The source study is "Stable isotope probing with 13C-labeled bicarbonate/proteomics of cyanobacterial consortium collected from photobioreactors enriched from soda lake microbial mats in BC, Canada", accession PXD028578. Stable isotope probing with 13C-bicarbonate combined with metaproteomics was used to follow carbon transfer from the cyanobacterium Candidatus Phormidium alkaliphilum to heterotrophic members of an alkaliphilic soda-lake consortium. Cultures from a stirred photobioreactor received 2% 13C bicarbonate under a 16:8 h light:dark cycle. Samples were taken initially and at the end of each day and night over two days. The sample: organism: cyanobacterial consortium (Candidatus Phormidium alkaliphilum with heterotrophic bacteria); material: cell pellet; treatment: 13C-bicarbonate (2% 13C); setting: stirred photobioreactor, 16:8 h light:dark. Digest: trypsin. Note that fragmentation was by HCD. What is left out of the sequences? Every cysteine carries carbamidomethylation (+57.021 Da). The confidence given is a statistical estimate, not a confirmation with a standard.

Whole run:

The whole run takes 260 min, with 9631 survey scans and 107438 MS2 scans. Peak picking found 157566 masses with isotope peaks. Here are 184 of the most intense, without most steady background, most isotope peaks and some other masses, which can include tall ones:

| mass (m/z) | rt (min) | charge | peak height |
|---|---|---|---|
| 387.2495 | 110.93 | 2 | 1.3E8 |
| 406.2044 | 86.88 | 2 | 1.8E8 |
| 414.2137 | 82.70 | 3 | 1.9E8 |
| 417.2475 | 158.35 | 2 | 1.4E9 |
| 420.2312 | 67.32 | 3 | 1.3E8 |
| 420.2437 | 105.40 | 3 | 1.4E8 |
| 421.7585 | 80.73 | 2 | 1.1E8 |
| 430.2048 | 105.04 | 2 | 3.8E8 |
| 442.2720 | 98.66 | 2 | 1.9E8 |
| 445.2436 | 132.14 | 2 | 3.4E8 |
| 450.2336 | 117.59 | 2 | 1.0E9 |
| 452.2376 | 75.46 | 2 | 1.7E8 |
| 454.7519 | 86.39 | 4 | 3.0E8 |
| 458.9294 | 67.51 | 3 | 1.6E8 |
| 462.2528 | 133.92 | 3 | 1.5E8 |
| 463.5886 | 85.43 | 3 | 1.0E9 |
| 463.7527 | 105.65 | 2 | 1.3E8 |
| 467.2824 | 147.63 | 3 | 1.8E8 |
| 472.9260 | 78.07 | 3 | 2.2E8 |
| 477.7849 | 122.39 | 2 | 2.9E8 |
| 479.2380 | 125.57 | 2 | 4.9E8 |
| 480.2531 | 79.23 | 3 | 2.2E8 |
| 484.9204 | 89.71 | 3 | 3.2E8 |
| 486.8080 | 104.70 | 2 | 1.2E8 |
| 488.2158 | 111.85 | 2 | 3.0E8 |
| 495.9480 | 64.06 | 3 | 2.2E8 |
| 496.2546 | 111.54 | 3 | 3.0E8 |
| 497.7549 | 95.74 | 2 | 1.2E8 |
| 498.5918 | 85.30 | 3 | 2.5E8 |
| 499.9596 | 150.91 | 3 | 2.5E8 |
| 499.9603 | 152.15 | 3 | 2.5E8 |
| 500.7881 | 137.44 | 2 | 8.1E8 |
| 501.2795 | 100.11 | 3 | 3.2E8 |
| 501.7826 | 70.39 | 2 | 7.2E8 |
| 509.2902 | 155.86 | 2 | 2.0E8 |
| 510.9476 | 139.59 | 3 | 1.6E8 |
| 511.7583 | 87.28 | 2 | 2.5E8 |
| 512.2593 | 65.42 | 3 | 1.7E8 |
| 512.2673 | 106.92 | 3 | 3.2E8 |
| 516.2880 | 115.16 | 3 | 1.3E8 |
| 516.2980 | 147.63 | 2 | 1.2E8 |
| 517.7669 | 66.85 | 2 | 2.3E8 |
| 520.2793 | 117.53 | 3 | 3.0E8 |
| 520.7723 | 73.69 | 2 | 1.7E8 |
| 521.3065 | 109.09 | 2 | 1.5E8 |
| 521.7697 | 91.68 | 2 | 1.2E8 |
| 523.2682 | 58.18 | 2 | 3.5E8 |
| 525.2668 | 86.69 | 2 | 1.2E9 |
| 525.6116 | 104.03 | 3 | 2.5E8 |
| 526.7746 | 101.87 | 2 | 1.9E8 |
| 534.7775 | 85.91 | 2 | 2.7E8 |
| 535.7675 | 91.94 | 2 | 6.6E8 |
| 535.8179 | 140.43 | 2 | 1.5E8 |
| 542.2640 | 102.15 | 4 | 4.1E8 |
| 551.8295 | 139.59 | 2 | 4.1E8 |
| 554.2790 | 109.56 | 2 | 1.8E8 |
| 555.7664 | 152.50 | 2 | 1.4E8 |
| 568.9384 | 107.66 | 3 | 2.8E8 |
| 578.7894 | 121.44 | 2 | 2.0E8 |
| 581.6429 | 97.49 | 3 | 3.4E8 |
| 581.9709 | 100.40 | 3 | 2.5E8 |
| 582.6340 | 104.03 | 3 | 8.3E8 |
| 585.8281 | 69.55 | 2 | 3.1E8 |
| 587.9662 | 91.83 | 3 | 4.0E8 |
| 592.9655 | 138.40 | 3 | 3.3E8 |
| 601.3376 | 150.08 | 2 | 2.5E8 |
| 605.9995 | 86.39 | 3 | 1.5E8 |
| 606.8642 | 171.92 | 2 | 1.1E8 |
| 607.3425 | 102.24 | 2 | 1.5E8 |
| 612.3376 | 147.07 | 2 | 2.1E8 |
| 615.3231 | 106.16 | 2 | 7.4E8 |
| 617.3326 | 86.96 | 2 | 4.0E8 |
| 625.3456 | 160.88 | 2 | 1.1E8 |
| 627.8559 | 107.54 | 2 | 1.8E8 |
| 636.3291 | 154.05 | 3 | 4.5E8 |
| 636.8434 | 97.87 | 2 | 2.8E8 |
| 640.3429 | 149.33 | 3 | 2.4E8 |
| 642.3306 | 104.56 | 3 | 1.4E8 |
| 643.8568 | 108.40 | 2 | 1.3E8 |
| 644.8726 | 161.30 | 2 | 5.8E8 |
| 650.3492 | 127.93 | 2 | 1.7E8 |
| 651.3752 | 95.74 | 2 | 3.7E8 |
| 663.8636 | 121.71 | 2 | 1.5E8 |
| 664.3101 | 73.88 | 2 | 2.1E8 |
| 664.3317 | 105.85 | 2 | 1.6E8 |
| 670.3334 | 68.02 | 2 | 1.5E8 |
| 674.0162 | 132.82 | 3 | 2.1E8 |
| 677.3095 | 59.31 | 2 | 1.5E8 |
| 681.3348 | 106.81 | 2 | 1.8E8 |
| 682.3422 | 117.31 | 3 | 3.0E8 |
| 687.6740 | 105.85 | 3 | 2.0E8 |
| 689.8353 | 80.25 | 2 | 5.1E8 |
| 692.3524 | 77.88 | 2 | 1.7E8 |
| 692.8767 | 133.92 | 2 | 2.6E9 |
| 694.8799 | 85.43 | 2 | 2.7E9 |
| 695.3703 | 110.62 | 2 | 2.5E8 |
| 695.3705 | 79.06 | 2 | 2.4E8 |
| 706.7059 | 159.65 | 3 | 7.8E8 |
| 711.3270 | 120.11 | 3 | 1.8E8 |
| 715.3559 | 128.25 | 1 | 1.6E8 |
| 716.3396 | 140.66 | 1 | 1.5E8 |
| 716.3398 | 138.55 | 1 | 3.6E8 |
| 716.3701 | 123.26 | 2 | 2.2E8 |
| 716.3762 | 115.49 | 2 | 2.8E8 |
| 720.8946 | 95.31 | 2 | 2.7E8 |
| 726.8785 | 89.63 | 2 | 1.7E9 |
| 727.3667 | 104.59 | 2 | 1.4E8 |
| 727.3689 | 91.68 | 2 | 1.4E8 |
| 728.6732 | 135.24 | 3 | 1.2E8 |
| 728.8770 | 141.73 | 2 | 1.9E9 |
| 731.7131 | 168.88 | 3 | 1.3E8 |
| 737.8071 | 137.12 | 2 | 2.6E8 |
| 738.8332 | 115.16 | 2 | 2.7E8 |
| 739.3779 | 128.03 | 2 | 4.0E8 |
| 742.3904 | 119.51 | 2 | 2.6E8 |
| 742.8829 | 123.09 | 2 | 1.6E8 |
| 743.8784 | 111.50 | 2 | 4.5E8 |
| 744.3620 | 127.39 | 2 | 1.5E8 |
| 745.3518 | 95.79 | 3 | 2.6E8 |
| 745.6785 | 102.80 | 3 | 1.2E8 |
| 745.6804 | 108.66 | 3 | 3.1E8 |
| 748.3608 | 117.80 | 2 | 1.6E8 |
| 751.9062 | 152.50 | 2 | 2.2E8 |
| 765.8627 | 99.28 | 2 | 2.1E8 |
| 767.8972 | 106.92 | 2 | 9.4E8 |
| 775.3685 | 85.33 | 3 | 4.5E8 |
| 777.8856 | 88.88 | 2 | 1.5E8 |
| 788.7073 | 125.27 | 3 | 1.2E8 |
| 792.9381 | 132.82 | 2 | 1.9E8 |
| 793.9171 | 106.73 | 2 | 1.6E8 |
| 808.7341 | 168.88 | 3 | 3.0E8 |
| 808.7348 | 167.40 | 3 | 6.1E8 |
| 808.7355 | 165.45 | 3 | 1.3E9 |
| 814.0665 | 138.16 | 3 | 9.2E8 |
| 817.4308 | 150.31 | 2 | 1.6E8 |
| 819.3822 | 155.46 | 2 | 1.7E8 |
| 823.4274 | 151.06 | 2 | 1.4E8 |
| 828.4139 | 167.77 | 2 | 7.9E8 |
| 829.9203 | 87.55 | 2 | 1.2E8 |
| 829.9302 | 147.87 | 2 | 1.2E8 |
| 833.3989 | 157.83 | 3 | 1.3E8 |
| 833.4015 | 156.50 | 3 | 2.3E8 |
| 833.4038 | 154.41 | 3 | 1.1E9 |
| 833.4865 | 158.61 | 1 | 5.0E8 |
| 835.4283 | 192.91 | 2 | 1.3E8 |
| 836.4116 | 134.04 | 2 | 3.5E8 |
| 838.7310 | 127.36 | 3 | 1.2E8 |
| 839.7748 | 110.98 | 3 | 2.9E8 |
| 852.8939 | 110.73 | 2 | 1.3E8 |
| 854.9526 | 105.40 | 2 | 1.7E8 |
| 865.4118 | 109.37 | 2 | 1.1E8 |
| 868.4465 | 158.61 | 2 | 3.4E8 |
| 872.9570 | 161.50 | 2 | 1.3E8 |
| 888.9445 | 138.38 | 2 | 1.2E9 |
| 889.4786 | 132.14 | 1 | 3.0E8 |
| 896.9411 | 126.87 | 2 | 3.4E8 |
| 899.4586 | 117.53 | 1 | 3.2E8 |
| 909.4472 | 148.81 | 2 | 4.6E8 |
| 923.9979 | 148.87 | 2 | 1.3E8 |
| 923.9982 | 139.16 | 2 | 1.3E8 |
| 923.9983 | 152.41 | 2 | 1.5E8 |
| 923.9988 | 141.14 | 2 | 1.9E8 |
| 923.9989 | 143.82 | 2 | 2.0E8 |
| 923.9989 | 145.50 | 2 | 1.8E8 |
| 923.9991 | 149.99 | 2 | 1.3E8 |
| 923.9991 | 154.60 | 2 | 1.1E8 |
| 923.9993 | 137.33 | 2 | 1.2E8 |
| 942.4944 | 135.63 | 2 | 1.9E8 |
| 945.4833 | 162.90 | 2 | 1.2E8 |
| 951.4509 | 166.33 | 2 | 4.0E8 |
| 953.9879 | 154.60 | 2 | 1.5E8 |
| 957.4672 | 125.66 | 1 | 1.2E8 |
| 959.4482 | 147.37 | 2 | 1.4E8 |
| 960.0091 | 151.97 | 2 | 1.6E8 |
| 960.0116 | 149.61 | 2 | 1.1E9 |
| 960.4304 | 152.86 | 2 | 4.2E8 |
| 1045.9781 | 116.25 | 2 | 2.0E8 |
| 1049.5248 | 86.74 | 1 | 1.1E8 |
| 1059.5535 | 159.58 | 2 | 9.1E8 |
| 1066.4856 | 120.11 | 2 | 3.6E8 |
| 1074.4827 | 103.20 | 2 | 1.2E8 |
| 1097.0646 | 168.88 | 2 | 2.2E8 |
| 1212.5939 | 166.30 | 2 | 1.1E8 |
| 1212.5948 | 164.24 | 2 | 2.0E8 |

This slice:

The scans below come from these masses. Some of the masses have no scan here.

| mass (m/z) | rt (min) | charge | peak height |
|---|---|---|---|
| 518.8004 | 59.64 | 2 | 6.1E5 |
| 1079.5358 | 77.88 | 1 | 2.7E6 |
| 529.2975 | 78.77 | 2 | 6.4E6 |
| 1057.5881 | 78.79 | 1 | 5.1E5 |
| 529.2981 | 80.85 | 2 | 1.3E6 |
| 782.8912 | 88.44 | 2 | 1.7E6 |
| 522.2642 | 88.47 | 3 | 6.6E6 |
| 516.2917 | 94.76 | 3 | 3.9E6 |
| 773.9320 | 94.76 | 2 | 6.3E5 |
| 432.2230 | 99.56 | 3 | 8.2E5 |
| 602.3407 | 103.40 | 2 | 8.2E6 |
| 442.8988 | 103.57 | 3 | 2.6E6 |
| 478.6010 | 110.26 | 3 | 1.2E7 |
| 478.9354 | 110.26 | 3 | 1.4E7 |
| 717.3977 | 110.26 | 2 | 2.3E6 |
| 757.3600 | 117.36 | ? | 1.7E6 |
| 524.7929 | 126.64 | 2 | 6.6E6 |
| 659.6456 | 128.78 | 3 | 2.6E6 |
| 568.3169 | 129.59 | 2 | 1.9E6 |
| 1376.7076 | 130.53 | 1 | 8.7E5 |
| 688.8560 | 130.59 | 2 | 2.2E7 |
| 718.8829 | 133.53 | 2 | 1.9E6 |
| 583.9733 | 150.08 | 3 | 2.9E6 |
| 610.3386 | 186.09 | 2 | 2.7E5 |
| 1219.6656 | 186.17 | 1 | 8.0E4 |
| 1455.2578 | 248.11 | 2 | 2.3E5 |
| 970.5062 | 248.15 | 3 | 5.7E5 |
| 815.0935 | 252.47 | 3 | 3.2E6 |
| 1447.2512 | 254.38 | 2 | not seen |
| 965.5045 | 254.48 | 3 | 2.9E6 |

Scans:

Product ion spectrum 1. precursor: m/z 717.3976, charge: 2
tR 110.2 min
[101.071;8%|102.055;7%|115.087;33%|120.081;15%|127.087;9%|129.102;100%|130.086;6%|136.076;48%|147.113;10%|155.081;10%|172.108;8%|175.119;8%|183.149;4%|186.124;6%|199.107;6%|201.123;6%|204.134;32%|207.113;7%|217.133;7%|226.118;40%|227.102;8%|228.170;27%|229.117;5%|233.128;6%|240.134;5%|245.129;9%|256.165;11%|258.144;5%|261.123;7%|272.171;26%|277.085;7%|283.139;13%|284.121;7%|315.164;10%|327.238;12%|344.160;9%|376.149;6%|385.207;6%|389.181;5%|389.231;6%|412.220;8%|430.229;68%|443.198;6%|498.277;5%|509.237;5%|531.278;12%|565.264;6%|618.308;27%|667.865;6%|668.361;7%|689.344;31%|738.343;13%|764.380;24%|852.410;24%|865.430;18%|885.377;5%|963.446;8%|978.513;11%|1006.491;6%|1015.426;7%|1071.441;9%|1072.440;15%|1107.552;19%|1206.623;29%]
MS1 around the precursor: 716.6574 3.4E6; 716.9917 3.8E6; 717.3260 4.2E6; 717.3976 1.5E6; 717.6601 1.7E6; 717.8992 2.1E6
Match: VKVELTPYDLEK [0.99]
Fragment annotation:
y1: 147.113
y6: 764.380
y7: 865.430
y8: 978.513
y9: 1107.552
y10: 1206.623
y11^2: 667.865
b2: 228.170
b3: 327.238
y1-H2O: 129.102
y1-NH3: 130.086
y2-H2O: 258.144
int(PYD): 376.149
E immonium: 102.055
Y immonium: 136.076
y11^2 13C: 668.361

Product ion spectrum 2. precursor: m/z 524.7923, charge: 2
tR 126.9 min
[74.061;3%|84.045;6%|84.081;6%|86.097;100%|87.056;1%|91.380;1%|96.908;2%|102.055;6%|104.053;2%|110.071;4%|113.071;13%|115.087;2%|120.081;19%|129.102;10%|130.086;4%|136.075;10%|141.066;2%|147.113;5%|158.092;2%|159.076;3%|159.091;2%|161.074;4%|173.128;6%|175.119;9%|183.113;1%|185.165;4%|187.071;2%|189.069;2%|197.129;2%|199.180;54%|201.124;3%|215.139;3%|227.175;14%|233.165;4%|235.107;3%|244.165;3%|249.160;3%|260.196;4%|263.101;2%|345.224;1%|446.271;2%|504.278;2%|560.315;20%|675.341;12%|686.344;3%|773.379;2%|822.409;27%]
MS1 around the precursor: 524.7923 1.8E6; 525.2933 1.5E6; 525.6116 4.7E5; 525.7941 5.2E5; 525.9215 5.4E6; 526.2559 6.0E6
Match: LIFDGGTGLR [0.99]
Fragment annotation:
y1: 175.119
y3: 345.224
y4: 446.271
y6: 560.315
y7: 675.341
y8: 822.409
b2: 227.175
y1-NH3: 158.092
b7-H2O: 686.344
a2: 199.180
int(GT-H2O): 141.066
int(GT): 159.076
int(FD-CO): 235.107
int(FD): 263.101
T immonium: 74.061
L/I immonium: 86.097
F immonium: 120.081

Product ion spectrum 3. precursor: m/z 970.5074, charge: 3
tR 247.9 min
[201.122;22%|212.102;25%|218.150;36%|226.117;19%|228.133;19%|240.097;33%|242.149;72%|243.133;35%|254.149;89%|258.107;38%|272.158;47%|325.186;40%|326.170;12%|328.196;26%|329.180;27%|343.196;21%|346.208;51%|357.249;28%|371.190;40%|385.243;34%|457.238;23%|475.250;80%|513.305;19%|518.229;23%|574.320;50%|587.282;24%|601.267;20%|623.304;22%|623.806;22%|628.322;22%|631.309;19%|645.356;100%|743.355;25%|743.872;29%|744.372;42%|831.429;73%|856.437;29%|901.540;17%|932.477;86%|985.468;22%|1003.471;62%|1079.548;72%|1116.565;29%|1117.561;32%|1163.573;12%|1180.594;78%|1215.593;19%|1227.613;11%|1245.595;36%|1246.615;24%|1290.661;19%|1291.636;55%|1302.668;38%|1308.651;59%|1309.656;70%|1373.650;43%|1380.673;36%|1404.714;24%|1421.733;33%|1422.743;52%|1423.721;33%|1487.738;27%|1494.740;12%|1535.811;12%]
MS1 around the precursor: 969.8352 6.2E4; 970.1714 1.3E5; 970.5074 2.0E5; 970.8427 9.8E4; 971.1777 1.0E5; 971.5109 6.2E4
Match: LSALQDDLM[Oxidation]LEQILQ[Deamidated]TFTWAVEKAK picked at isotope +1 [0.90]
Fragment annotation:
y2: 218.150
y11: 1309.656
y12: 1422.743
y13: 1535.811
y24^3: 932.477
b2: 201.122
b3: 272.158
b4: 385.243
b5: 513.305
b6: 628.322
b7: 743.355
b8: 856.437
b9: 1003.471
b10: 1116.565
b11: 1245.595
b12: 1373.650
y11-H2O: 1291.636
b3-H2O: 254.149
b9-H2O: 985.468
b11-H2O: 1227.613
a4: 357.249
int(EKA): 329.180
int(LEQ): 371.190
b10 13C: 1117.561

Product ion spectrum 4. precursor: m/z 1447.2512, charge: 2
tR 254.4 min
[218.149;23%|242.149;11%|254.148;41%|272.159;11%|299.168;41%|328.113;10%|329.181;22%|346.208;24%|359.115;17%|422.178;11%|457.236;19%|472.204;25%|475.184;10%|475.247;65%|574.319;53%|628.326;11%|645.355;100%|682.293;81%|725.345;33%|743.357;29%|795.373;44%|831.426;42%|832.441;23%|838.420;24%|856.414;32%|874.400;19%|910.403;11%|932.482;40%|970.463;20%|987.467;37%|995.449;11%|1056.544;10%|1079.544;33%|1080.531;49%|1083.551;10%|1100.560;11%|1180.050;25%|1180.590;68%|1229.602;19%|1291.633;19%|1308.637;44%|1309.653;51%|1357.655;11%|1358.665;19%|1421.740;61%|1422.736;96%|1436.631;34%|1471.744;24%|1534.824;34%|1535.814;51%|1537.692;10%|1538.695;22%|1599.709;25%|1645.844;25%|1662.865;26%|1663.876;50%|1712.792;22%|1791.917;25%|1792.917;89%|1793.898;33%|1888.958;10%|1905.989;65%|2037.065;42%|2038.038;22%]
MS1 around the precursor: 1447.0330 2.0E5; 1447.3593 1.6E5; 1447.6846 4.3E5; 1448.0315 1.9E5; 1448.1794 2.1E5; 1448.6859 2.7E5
Match: LSALQDDLMLEQILQ[Deamidated]TFTWAVEKAK picked at isotope +1 [0.85]
Fragment annotation:
y2: 218.149
y11: 1309.653
y12: 1422.736
y13: 1535.814
y14: 1663.876
y14^2: 832.441
y15: 1792.917
y16: 1905.989
y17: 2037.065
b3: 272.159
b6: 628.326
b7: 743.357
b9: 987.467
b10: 1100.560
b11: 1229.602
b12: 1357.655
y11-H2O: 1291.633
y16-NH3: 1888.958
b3-H2O: 254.148
b7-H2O: 725.345
b8-H2O: 838.420
b9-NH3: 970.463
b10-NH3: 1083.551
int(EKA): 329.181
int(QDD): 359.115
int(LQDD): 472.204
int(DDLM): 475.184
b12 13C: 1358.665

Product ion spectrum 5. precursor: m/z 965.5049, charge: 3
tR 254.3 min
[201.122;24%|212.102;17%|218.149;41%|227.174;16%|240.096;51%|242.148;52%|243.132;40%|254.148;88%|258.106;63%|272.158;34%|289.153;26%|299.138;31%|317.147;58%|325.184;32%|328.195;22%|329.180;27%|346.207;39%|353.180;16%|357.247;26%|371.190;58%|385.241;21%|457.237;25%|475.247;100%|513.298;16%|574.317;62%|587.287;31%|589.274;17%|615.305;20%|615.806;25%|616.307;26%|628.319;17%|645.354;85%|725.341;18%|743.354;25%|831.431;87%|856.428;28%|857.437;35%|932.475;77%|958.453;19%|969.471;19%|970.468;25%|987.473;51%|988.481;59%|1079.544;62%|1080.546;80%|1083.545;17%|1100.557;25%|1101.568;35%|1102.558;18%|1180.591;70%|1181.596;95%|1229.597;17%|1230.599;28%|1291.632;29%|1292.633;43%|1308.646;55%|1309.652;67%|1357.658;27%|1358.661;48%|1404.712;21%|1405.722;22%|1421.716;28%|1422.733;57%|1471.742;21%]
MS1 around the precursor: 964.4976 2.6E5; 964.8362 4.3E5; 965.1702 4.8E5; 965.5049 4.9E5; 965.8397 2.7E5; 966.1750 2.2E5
Match: LSALQDDLMLEQILQ[Deamidated]TFTWAVEKAK picked at isotope +2 [0.90]
Fragment annotation:
y2: 218.149
b2: 201.122
b3: 272.158
b4: 385.241
b5: 513.298
b6: 628.319
b7: 743.354
b8: 856.428
b9: 987.473
b10: 1100.557
b11: 1229.597
b12: 1357.658
y11-NH3: 1292.633
y12-NH3: 1405.722
y20-H2O^2: 1181.596
b3-H2O: 254.148
b7-H2O: 725.341
b9-H2O: 969.471
a4: 357.247
int(EKA): 329.180
int(LEQ-H2O): 353.180
int(LEQ): 371.190
b8 13C: 857.437
b9-H2O 13C: 970.468
b9 13C: 988.481
b10 13C: 1101.568
b11 13C: 1230.599
b12 13C: 1358.661

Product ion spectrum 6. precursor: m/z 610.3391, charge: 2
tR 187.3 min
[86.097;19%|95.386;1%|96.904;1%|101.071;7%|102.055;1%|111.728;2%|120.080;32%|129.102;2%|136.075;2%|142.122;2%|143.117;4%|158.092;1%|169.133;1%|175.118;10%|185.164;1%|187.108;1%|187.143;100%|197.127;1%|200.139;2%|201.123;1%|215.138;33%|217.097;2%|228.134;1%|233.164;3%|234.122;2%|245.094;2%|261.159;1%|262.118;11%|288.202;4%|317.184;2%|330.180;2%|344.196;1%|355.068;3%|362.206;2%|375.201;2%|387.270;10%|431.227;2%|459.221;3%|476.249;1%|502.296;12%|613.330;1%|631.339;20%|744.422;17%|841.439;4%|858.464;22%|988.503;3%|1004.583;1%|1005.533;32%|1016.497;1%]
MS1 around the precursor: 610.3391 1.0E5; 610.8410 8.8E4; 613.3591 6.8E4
Match: TLFNLEDVLR [0.99]
Fragment annotation:
y1: 175.118
y2: 288.202
y3: 387.270
y4: 502.296
y5: 631.339
y6: 744.422
y7: 858.464
y8: 1005.533
b2: 215.138
b3: 362.206
b4: 476.249
y1-NH3: 158.092
y5-H2O: 613.330
y7-NH3: 841.439
y8-NH3: 988.503
b2-H2O: 197.127
b3-H2O: 344.196
b4-NH3: 459.221
a2: 187.143
int(NL-CO): 200.139
int(NL): 228.134
int(LF-CO): 233.164
int(FN-CO): 234.122
int(LF): 261.159
int(FN): 262.118
int(LFN): 375.201
L/I immonium: 86.097
E immonium: 102.055
F immonium: 120.080

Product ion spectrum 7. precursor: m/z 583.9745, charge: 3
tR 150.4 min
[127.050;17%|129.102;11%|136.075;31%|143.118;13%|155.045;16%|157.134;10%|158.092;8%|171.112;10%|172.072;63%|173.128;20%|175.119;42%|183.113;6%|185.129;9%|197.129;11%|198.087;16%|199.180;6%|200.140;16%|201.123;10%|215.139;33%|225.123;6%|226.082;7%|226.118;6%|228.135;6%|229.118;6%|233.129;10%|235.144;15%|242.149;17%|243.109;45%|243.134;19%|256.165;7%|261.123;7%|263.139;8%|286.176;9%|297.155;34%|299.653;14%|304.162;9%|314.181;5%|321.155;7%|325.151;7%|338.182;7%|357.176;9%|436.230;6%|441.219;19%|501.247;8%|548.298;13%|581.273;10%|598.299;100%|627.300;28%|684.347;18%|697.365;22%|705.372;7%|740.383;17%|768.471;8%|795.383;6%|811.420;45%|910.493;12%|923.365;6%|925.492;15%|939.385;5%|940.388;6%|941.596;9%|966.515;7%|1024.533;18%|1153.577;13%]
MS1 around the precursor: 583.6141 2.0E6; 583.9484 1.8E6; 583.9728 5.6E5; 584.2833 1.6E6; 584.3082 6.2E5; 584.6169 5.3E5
Match: GNAVAALENVALWHER [0.99]
Fragment annotation:
y1: 175.119
y2: 304.162
y3: 441.219
y4: 627.300
y5: 740.383
y6: 811.420
y7: 910.493
y8: 1024.533
y9: 1153.577
b2: 172.072
b3: 243.109
y1-NH3: 158.092
b2-NH3: 155.045
b3-NH3: 226.082
b4-NH3: 325.151
int(AVA): 242.149
int(AAL): 256.165
int(LEN): 357.176

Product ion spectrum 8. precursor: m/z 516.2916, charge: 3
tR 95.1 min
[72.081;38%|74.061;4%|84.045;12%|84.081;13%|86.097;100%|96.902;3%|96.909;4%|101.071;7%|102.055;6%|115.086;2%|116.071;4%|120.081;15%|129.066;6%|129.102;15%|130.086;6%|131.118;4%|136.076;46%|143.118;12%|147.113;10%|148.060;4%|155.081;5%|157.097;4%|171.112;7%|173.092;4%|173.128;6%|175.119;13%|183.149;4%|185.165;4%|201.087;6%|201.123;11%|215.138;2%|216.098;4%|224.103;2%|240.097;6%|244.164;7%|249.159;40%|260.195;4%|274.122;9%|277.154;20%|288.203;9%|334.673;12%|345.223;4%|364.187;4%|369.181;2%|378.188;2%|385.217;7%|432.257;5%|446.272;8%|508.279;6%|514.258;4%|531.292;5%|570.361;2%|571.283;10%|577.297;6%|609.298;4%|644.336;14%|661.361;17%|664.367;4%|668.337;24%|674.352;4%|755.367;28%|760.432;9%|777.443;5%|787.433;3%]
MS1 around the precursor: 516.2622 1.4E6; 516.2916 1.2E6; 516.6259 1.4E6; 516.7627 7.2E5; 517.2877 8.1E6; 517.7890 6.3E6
Match: VKAYDPIVSQTGLR [0.98]
Fragment annotation:
y1: 175.119
y2: 288.203
y3: 345.223
y4: 446.272
y6: 661.361
y7: 760.432
b5: 577.297
b6: 674.352
b7: 787.433
y6-NH3: 644.336
b7-H2O^2: 385.217
int(GL-CO): 143.118
int(GL): 171.112
int(SQ): 216.098
V immonium: 72.081
T immonium: 74.061
Q-NH3 immonium: 84.045
K-NH3 immonium: 84.081
L/I immonium: 86.097
Q immonium: 101.071
Y immonium: 136.076

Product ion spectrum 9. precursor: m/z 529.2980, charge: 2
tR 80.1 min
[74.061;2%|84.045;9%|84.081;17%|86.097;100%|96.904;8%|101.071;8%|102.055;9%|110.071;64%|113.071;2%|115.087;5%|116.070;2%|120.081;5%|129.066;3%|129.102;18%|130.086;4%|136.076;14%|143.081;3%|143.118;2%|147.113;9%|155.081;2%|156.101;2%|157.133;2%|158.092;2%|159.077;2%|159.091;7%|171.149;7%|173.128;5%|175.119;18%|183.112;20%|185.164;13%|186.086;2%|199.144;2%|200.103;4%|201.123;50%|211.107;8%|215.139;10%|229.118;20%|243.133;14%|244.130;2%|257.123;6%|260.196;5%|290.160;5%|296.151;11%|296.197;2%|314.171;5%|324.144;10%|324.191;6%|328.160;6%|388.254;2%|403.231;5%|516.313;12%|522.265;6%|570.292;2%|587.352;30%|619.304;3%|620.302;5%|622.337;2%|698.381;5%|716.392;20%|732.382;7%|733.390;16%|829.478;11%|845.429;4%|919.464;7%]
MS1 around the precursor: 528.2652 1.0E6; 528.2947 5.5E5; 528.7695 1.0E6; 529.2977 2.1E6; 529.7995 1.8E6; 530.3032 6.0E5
Match: EVIEAGAQLK [0.99]
Fragment annotation:
y1: 147.113
y2: 260.196
y3: 388.254
y5: 516.313
y6: 587.352
y7: 716.392
y8: 829.478
b2: 229.118
y1-H2O: 129.102
y1-NH3: 130.086
y7-H2O: 698.381
b2-H2O: 211.107
b3-H2O: 324.191
a1: 102.055
a2: 201.123
int(AG): 129.066
int(AQ): 200.103
int(IE-CO): 215.139
int(IE): 243.133
int(GAQ): 257.123
int(IEA): 314.171
int(AGAQ): 328.160
E-H2O immonium: 84.045
K-NH3 immonium: 84.081
L/I immonium: 86.097
Q immonium: 101.071

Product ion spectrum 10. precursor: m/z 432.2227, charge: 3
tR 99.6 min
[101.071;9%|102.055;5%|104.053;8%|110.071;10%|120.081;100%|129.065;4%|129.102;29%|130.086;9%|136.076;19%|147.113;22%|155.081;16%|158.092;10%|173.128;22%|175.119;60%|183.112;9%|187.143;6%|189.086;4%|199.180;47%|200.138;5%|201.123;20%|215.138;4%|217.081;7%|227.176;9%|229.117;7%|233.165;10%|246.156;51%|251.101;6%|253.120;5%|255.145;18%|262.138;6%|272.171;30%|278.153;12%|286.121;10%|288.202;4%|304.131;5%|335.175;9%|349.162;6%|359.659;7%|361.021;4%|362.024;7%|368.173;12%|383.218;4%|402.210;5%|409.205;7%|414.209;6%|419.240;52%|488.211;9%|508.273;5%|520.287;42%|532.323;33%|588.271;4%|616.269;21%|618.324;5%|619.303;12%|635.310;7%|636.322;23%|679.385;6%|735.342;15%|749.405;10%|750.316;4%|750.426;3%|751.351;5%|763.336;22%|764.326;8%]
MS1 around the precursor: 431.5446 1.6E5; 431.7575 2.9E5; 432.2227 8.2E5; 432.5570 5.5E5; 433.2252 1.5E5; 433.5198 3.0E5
Match: TDRDQFIFPR [0.99]
Fragment annotation:
y1: 175.119
y2: 272.171
y3: 419.240
y4: 532.323
b2: 217.081
b4: 488.211
b5: 616.269
b6: 763.336
y1-NH3: 158.092
y2-NH3: 255.145
y3-NH3: 402.210
a2: 189.086
a5: 588.271
a6: 735.342
Q immonium: 101.071
F immonium: 120.081

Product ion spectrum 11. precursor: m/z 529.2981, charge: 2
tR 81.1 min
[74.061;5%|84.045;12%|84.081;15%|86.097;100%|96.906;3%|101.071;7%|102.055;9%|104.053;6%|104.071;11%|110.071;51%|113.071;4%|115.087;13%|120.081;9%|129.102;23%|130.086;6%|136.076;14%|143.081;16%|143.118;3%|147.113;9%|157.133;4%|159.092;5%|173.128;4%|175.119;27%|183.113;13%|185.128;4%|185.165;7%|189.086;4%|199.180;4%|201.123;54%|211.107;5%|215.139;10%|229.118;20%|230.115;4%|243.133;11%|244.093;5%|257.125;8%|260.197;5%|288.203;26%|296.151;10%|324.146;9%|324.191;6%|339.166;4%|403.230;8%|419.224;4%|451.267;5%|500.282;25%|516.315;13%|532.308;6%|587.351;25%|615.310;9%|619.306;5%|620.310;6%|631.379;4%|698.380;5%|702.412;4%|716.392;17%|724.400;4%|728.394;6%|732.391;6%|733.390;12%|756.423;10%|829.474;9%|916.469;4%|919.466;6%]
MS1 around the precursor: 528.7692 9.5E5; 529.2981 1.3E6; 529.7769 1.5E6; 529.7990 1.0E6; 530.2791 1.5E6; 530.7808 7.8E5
The same precursor as scan 9. Recurring here: that scan's b2, y1, y2, y5, y6, y7 and y8.
Match: EVIEAGAQLK [0.99]
Fragment annotation:
y1: 147.113
y2: 260.197
y5: 516.315
y6: 587.351
y7: 716.392
y8: 829.474
b2: 229.118
y1-H2O: 129.102
y1-NH3: 130.086
y7-H2O: 698.380
b2-H2O: 211.107
b3-H2O: 324.191
a1: 102.055
a2: 201.123
int(GAQ): 257.125
E-H2O immonium: 84.045
K-NH3 immonium: 84.081
L/I immonium: 86.097
Q immonium: 101.071

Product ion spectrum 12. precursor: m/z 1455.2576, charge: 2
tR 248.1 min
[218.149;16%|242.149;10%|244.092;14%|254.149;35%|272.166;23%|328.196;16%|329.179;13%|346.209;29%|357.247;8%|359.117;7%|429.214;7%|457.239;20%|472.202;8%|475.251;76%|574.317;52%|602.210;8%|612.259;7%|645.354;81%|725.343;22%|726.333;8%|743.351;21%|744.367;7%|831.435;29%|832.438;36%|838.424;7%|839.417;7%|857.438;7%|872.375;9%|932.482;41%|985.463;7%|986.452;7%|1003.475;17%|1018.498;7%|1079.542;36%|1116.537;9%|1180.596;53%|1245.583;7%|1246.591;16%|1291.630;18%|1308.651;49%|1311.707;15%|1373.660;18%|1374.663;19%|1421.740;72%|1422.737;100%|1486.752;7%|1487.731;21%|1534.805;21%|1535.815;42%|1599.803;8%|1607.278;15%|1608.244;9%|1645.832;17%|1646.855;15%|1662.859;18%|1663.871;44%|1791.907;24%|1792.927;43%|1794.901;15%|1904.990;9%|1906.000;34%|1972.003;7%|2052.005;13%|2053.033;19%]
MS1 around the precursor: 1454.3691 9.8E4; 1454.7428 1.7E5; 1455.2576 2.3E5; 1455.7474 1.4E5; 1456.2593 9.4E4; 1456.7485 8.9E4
Match: LSALQDDLM[Oxidation]LEQILQ[Deamidated]TFTWAVEKAK picked at isotope +1 [0.85]
Fragment annotation:
y2: 218.149
y12: 1422.737
y13: 1535.815
y14: 1663.871
y14^2: 832.438
y15: 1792.927
y16: 1906.000
y17: 2053.033
b3: 272.166
b7: 743.351
b9: 1003.475
b10: 1116.537
b11: 1245.583
b12: 1373.660
b13: 1486.752
b14: 1599.803
y11-H2O: 1291.630
y14-NH3: 1646.855
y17-NH3^2: 1018.498
b3-H2O: 254.149
b7-H2O: 725.343
b7-NH3: 726.333
b8-H2O: 838.424
b8-NH3: 839.417
b9-H2O: 985.463
b9-NH3: 986.452
int(EKA): 329.179
int(QDD): 359.117
int(LQDD): 472.202
b11 13C: 1246.591
b12 13C: 1374.663

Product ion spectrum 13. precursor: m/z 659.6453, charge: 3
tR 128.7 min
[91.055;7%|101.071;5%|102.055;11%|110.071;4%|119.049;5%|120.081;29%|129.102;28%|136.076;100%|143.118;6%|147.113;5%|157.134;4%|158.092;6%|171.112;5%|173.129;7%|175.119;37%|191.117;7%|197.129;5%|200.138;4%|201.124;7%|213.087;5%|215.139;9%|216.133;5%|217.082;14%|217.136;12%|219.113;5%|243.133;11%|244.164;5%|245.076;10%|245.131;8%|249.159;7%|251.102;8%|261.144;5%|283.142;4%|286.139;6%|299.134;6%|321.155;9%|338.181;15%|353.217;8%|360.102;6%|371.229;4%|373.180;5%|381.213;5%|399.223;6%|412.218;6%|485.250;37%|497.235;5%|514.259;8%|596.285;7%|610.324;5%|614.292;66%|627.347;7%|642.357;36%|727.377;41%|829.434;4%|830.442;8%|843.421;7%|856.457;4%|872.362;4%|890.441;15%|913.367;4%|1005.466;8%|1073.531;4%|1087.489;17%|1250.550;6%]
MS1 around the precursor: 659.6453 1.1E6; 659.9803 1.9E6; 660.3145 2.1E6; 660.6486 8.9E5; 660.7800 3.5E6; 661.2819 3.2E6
Match: KSPSNLTDEDYLEFYR [0.99]
Fragment annotation:
y1: 175.119
y2: 338.181
y3: 485.250
y4: 614.292
y5: 727.377
y6: 890.441
y7: 1005.466
b2: 216.133
b5: 514.259
b6: 627.347
b8: 843.421
b10: 1087.489
b11: 1250.550
y1-NH3: 158.092
y2-NH3: 321.155
y4-H2O: 596.285
y4-NH3^2: 299.134
b5-NH3: 497.235
b6-NH3: 610.324
int(LT-H2O): 197.129
int(LT): 215.139
int(TD): 217.082
int(LE): 243.133
int(DE): 245.076
int(DED): 360.102
int(PSNL): 412.218
E immonium: 102.055
F immonium: 120.081
Y immonium: 136.076

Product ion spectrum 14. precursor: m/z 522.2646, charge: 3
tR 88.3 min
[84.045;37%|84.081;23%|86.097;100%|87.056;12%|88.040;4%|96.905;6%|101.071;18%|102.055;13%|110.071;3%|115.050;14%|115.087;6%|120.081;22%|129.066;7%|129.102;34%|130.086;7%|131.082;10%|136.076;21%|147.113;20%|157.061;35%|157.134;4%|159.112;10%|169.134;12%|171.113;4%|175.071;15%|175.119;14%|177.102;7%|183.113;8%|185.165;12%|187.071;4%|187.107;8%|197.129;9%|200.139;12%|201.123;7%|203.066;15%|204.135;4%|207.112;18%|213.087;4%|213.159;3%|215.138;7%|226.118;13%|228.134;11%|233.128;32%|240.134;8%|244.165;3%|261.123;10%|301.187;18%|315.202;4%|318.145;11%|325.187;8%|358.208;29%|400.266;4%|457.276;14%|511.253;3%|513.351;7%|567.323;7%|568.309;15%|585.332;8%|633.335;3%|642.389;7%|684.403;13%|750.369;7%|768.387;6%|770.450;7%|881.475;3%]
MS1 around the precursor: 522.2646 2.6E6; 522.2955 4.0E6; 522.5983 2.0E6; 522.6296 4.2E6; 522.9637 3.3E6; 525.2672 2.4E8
Match: SDPYGFQQEIRPK [0.99]
Fragment annotation:
y1: 147.113
y2: 244.165
y3: 400.266
y4: 513.351
y5: 642.389
y6: 770.450
y10^2: 633.335
b2: 203.066
y1-H2O: 129.102
y1-NH3: 130.086
y7-NH3: 881.475
a2: 175.071
int(PYG): 318.145
E-H2O immonium: 84.045
K-NH3 immonium: 84.081
L/I immonium: 86.097
D immonium: 88.040
Q immonium: 101.071
E immonium: 102.055
F immonium: 120.081
Y immonium: 136.076

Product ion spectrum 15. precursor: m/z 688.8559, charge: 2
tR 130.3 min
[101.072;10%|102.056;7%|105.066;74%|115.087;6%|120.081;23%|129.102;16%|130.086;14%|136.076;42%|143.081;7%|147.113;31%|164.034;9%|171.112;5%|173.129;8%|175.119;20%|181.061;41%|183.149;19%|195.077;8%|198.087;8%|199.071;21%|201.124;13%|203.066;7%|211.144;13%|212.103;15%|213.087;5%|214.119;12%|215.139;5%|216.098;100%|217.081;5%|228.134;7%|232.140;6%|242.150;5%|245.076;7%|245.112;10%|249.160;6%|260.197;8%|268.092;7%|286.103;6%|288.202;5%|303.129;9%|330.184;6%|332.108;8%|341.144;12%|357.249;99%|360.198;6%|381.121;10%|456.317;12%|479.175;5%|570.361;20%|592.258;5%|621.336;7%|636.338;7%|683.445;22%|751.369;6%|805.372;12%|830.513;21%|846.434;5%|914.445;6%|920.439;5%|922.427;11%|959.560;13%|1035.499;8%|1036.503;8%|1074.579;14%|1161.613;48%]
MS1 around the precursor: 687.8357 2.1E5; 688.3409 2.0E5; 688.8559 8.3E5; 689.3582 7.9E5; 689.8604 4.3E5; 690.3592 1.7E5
Match: AAALEESIEDSLK picked at isotope +1 [0.65]; SQASQLMQGWLK [0.05]
Different peptides fit this precursor.
Fragment annotation for the leading candidate:
y1: 147.113
y2: 260.197
b2: 143.081
b3: 214.119
b9: 914.445
y1-H2O: 129.102
y1-NH3: 130.086
a2: 115.087
E immonium: 102.056

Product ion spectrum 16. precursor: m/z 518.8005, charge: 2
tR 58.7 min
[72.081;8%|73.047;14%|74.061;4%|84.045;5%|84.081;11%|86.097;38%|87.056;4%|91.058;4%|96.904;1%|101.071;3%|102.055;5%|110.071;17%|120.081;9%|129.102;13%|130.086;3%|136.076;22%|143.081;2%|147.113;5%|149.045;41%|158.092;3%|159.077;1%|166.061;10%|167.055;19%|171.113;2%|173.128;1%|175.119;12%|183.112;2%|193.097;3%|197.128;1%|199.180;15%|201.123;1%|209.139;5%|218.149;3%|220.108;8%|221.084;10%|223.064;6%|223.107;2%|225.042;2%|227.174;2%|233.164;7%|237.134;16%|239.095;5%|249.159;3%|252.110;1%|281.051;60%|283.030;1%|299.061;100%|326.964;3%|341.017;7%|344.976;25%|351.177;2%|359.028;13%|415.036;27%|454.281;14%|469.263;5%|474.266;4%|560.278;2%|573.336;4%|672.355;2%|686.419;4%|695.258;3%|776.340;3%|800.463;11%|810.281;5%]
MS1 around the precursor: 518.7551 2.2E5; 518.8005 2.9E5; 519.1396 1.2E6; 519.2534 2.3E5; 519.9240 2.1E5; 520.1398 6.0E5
Match: VHNLVIGER [0.99]
Fragment annotation:
y1: 175.119
y4: 474.266
y5: 573.336
y6: 686.419
y7: 800.463
y8^2: 469.263
b2: 237.134
b3: 351.177
y1-NH3: 158.092
a2: 209.139
V immonium: 72.081
E-H2O immonium: 84.045
L/I immonium: 86.097
N immonium: 87.056
E immonium: 102.055
H immonium: 110.071

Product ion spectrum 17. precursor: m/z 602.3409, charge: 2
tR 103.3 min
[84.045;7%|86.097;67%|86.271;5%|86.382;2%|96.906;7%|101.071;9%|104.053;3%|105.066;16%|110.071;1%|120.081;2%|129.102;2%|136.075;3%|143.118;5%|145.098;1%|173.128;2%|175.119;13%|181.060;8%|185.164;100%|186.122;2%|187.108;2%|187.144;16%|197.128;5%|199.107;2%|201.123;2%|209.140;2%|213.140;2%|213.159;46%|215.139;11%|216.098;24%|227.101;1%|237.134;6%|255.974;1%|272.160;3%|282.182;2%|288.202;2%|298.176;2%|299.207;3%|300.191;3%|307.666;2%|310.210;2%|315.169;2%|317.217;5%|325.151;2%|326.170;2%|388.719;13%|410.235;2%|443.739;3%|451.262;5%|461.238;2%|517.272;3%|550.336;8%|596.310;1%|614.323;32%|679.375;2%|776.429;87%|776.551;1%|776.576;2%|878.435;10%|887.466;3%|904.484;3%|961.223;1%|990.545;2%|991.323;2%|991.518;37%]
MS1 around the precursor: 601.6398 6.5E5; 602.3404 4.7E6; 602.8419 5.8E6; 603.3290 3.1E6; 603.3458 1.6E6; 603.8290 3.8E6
Match: unidentified

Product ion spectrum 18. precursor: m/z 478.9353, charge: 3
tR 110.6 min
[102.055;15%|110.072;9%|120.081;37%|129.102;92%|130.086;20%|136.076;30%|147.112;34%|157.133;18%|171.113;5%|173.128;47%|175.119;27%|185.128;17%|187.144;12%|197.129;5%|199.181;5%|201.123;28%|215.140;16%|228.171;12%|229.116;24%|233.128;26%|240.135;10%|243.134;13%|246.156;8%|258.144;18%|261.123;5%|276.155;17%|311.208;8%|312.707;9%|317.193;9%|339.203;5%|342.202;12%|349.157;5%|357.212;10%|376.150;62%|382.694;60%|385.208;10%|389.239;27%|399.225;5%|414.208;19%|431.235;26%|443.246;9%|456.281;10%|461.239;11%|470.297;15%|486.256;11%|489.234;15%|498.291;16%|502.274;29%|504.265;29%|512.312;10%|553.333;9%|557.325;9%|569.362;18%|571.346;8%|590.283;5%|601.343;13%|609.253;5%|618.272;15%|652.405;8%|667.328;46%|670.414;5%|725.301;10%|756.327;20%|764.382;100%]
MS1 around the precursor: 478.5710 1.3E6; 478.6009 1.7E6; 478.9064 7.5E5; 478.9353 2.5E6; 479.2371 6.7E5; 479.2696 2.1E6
Match: VKVELTPYDLEK picked at isotope +1 [0.98]
Fragment annotation:
y1: 147.112
y2: 276.155
y3: 389.239
y4: 504.265
y5: 667.328
y6: 764.382
y6^2: 382.694
b2: 228.171
b4: 456.281
b5: 569.362
b6: 670.414
y1-H2O: 129.102
y1-NH3: 130.086
y2-H2O: 258.144
y4-H2O: 486.256
b6-H2O: 652.405
int(KVE-H2O): 339.203
int(VEL): 342.202
int(KVE): 357.212
int(PYD): 376.150
int(VELT): 443.246
int(KVEL): 470.297
int(PYDL): 489.234
int(PYDLE): 618.272
E immonium: 102.055
Y immonium: 136.076

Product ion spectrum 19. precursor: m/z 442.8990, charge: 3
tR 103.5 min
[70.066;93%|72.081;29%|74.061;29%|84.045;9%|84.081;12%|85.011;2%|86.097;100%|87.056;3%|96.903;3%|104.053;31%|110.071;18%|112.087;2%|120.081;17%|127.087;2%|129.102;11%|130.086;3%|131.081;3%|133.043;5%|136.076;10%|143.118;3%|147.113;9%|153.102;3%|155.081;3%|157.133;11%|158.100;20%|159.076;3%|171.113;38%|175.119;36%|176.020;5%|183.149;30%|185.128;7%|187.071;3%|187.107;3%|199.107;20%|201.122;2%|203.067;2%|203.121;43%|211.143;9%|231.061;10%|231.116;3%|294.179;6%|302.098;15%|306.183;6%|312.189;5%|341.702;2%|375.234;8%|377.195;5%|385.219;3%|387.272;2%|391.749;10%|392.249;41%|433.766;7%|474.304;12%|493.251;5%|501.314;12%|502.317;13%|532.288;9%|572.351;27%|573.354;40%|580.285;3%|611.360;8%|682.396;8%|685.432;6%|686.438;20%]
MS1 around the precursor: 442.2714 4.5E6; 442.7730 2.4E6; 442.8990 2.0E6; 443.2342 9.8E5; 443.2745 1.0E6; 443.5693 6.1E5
Match: MVDDALAHVVTR [0.99]
Fragment annotation:
y1: 175.119
y3: 375.234
y4: 474.304
y5: 611.360
y5^2: 306.183
y6: 682.396
y6^2: 341.702
y8^2: 433.766
b2: 231.116
a2: 203.121
int(DDA): 302.098
V immonium: 72.081
T immonium: 74.061
L/I immonium: 86.097
M immonium: 104.053
H immonium: 110.071
R-NH3 immonium: 112.087
Likely co-fragmented peptide: TPLANLVR, 2+, precursor 442.27. Ions: b2 199.107, b3 312.189, y3 387.272, y4 501.314, y5 572.351, y6 685.432

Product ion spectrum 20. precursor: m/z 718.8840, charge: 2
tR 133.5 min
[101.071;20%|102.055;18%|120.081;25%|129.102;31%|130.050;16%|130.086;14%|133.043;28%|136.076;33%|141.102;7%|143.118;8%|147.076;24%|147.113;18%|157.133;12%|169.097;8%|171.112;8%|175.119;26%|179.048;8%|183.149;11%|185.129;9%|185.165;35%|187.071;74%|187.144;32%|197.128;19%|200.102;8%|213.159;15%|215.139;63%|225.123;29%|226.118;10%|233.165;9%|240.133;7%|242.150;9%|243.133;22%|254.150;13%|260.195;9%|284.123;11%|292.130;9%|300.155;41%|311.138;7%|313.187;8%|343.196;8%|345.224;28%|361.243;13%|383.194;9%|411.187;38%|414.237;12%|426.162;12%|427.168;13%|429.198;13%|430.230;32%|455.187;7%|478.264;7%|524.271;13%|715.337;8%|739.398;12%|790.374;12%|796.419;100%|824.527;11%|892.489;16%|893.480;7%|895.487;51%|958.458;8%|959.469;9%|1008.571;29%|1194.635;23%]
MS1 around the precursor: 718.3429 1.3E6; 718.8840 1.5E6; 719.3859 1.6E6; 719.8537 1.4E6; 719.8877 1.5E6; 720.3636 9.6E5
Match: ELGELVGSYQTLK [0.99]
Fragment annotation:
y1: 147.113
y2: 260.195
y3: 361.243
y6: 739.398
y7: 796.419
y8: 895.487
y9: 1008.571
y11: 1194.635
b2: 243.133
b3: 300.155
b4: 429.198
y1-H2O: 129.102
y1-NH3: 130.086
b2-H2O: 225.123
b4-H2O: 411.187
b5-H2O: 524.271
a1: 102.055
a2: 215.139
int(LG-CO): 143.118
int(LG): 171.112
int(LV-CO): 185.165
int(GE): 187.071
int(LV): 213.159
int(YQ): 292.130
int(QTL): 343.196
Q immonium: 101.071
Y immonium: 136.076

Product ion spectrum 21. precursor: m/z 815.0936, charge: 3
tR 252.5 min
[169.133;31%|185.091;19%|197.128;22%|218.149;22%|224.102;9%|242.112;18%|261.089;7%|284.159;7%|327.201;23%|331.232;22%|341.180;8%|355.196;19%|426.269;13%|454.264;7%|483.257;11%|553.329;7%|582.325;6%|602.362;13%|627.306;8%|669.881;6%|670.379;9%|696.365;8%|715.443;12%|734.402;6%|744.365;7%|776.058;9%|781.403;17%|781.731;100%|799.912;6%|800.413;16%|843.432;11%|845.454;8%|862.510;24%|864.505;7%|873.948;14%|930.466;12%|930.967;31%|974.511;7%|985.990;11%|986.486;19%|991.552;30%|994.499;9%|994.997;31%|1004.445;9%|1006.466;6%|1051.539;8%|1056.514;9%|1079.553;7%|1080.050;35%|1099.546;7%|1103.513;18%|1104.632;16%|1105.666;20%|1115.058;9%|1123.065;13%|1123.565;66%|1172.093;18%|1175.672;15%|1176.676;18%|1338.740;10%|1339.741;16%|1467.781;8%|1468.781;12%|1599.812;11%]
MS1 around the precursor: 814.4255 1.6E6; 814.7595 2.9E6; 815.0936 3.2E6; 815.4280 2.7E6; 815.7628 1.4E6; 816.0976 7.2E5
Match: VPSGLQNFMEYALEFLRDLAK picked at isotope +2 [0.99]
Fragment annotation:
y2: 218.149
y3: 331.232
y5: 602.362
y6: 715.443
y7: 862.510
y8: 991.552
y9: 1104.632
y10: 1175.672
y11: 1338.740
y12: 1467.781
y13^2: 799.912
y15^2: 930.466
y16^2: 994.499
y18^2: 1079.553
y19^2: 1123.065
b2: 197.128
b3: 284.159
b4: 341.180
b5: 454.264
b6: 582.325
b7: 696.365
b8: 843.432
b10: 1103.513
y16-NH3^2: 985.990
a2: 169.133
a5: 426.269
int(PSG-H2O): 224.102
int(PSG): 242.112
int(PSGL): 355.196
int(PSGLQ): 483.257
y13^2 13C: 800.413
y15^2 13C: 930.967
y16-NH3^2 13C: 986.486
y16^2 13C: 994.997
y18^2 13C: 1080.050
y19^2 13C: 1123.565
y10 13C: 1176.676
y11 13C: 1339.741
y12 13C: 1468.781

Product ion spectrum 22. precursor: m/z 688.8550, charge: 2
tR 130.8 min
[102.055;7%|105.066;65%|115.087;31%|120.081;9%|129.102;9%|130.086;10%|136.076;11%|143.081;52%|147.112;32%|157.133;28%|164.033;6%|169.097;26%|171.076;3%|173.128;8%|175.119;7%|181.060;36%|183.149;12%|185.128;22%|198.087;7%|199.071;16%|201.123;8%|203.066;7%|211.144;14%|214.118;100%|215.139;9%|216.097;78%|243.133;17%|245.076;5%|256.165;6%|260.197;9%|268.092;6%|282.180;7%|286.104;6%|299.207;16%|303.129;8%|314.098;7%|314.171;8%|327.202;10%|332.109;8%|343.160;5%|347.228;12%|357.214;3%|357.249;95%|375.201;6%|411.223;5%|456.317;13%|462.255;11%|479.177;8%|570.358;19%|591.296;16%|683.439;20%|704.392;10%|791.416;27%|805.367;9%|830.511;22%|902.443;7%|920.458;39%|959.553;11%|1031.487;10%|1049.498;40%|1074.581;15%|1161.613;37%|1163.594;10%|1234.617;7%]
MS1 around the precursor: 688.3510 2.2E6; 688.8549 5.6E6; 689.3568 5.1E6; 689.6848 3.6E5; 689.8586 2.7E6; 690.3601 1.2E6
Match: AAALEESIEDSLK picked at isotope +1 [0.99]
Fragment annotation:
y1: 147.112
y2: 260.197
y3: 347.228
y4: 462.255
y5: 591.296
y7: 791.416
y8: 920.458
y9: 1049.498
b2: 143.081
b3: 214.118
b4: 327.202
y1-H2O: 129.102
y1-NH3: 130.086
y8-H2O: 902.443
y9-H2O: 1031.487
a2: 115.087
a4: 299.207
int(AAL): 256.165
int(EDS-H2O): 314.098
int(ALE): 314.171
int(EDS): 332.109
E immonium: 102.055

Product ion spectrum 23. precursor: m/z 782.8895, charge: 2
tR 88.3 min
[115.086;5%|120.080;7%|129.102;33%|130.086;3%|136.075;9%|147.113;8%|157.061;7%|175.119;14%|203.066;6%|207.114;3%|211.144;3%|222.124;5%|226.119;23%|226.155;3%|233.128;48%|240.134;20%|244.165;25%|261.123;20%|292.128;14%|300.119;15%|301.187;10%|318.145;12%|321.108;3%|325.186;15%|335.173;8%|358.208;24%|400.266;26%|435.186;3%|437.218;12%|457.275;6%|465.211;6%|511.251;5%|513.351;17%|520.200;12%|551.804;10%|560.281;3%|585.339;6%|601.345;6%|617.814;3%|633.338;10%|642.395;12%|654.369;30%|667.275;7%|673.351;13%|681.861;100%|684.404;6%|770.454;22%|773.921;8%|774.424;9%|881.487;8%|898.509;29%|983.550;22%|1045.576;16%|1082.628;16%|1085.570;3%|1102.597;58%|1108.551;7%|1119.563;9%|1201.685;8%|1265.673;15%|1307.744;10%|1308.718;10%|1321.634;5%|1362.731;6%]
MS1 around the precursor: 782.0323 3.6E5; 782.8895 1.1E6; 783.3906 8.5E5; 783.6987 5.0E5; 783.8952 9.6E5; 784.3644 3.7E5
Same neutral mass as scan 14, in a different charge state and at about the same time. Recurring here: scan 14's b2, y1, y2, y3, y4, y5, y6 and y10^2.
Match: SDPYGFQQEIRPK [0.99]
Fragment annotation:
y1: 147.113
y2: 244.165
y3: 400.266
y4: 513.351
y5: 642.395
y6: 770.454
y7: 898.509
y8: 1045.576
y9: 1102.597
y9^2: 551.804
y10: 1265.673
y10^2: 633.338
y11^2: 681.861
b2: 203.066
b3: 300.119
b5: 520.200
b6: 667.275
y1-H2O: 129.102
y1-NH3: 130.086
y2-H2O: 226.155
y7-NH3: 881.487
y9-NH3: 1085.570
y11-NH3^2: 673.351
int(PY-CO): 233.128
int(PY): 261.123
int(PYG): 318.145
int(PYGF): 465.211
F immonium: 120.080
Y immonium: 136.075
Likely co-fragmented peptide: EKPQVGEIVQVGPGK, 2+, precursor 782.94. Ions: y3 301.187, y4 358.208, y5 457.275, y6 585.339, y7 684.404, y10 983.550

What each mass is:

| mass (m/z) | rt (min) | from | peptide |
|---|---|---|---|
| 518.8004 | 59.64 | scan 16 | VHNLVIGER |
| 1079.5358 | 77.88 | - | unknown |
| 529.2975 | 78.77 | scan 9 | EVIEAGAQLK |
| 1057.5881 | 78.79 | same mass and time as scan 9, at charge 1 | EVIEAGAQLK |
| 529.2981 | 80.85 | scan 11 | EVIEAGAQLK |
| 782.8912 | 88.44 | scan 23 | SDPYGFQQEIRPK |
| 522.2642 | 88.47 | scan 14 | SDPYGFQQEIRPK |
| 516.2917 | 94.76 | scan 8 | VKAYDPIVSQTGLR |
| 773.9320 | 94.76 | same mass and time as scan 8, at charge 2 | VKAYDPIVSQTGLR |
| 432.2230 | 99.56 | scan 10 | TDRDQFIFPR |
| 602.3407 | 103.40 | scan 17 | unknown |
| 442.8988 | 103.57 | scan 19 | MVDDALAHVVTR |
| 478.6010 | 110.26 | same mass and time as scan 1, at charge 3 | VKVELTPYDLEK |
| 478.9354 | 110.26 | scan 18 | VKVELTPYDLEK picked at isotope +1 |
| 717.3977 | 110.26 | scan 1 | VKVELTPYDLEK |
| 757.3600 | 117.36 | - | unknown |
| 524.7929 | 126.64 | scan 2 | LIFDGGTGLR |
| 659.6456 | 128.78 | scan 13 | KSPSNLTDEDYLEFYR |
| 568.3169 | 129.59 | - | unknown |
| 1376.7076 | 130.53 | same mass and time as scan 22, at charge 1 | AAALEESIEDSLK picked at isotope +1 |
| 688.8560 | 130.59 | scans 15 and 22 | AAALEESIEDSLK picked at isotope +1 |
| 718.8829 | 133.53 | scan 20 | ELGELVGSYQTLK |
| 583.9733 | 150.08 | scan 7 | GNAVAALENVALWHER |
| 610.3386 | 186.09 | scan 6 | TLFNLEDVLR |
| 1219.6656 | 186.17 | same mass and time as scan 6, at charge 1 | TLFNLEDVLR |
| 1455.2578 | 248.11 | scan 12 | LSALQDDLM[Oxidation]LEQILQ[Deamidated]TFTWAVEKAK picked at isotope +1 |
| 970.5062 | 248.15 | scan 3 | LSALQDDLM[Oxidation]LEQILQ[Deamidated]TFTWAVEKAK picked at isotope +1 |
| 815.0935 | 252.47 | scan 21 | VPSGLQNFMEYALEFLRDLAK picked at isotope +2 |
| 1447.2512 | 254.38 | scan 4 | LSALQDDLMLEQILQ[Deamidated]TFTWAVEKAK picked at isotope +1 |
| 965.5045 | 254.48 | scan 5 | LSALQDDLMLEQILQ[Deamidated]TFTWAVEKAK picked at isotope +2 |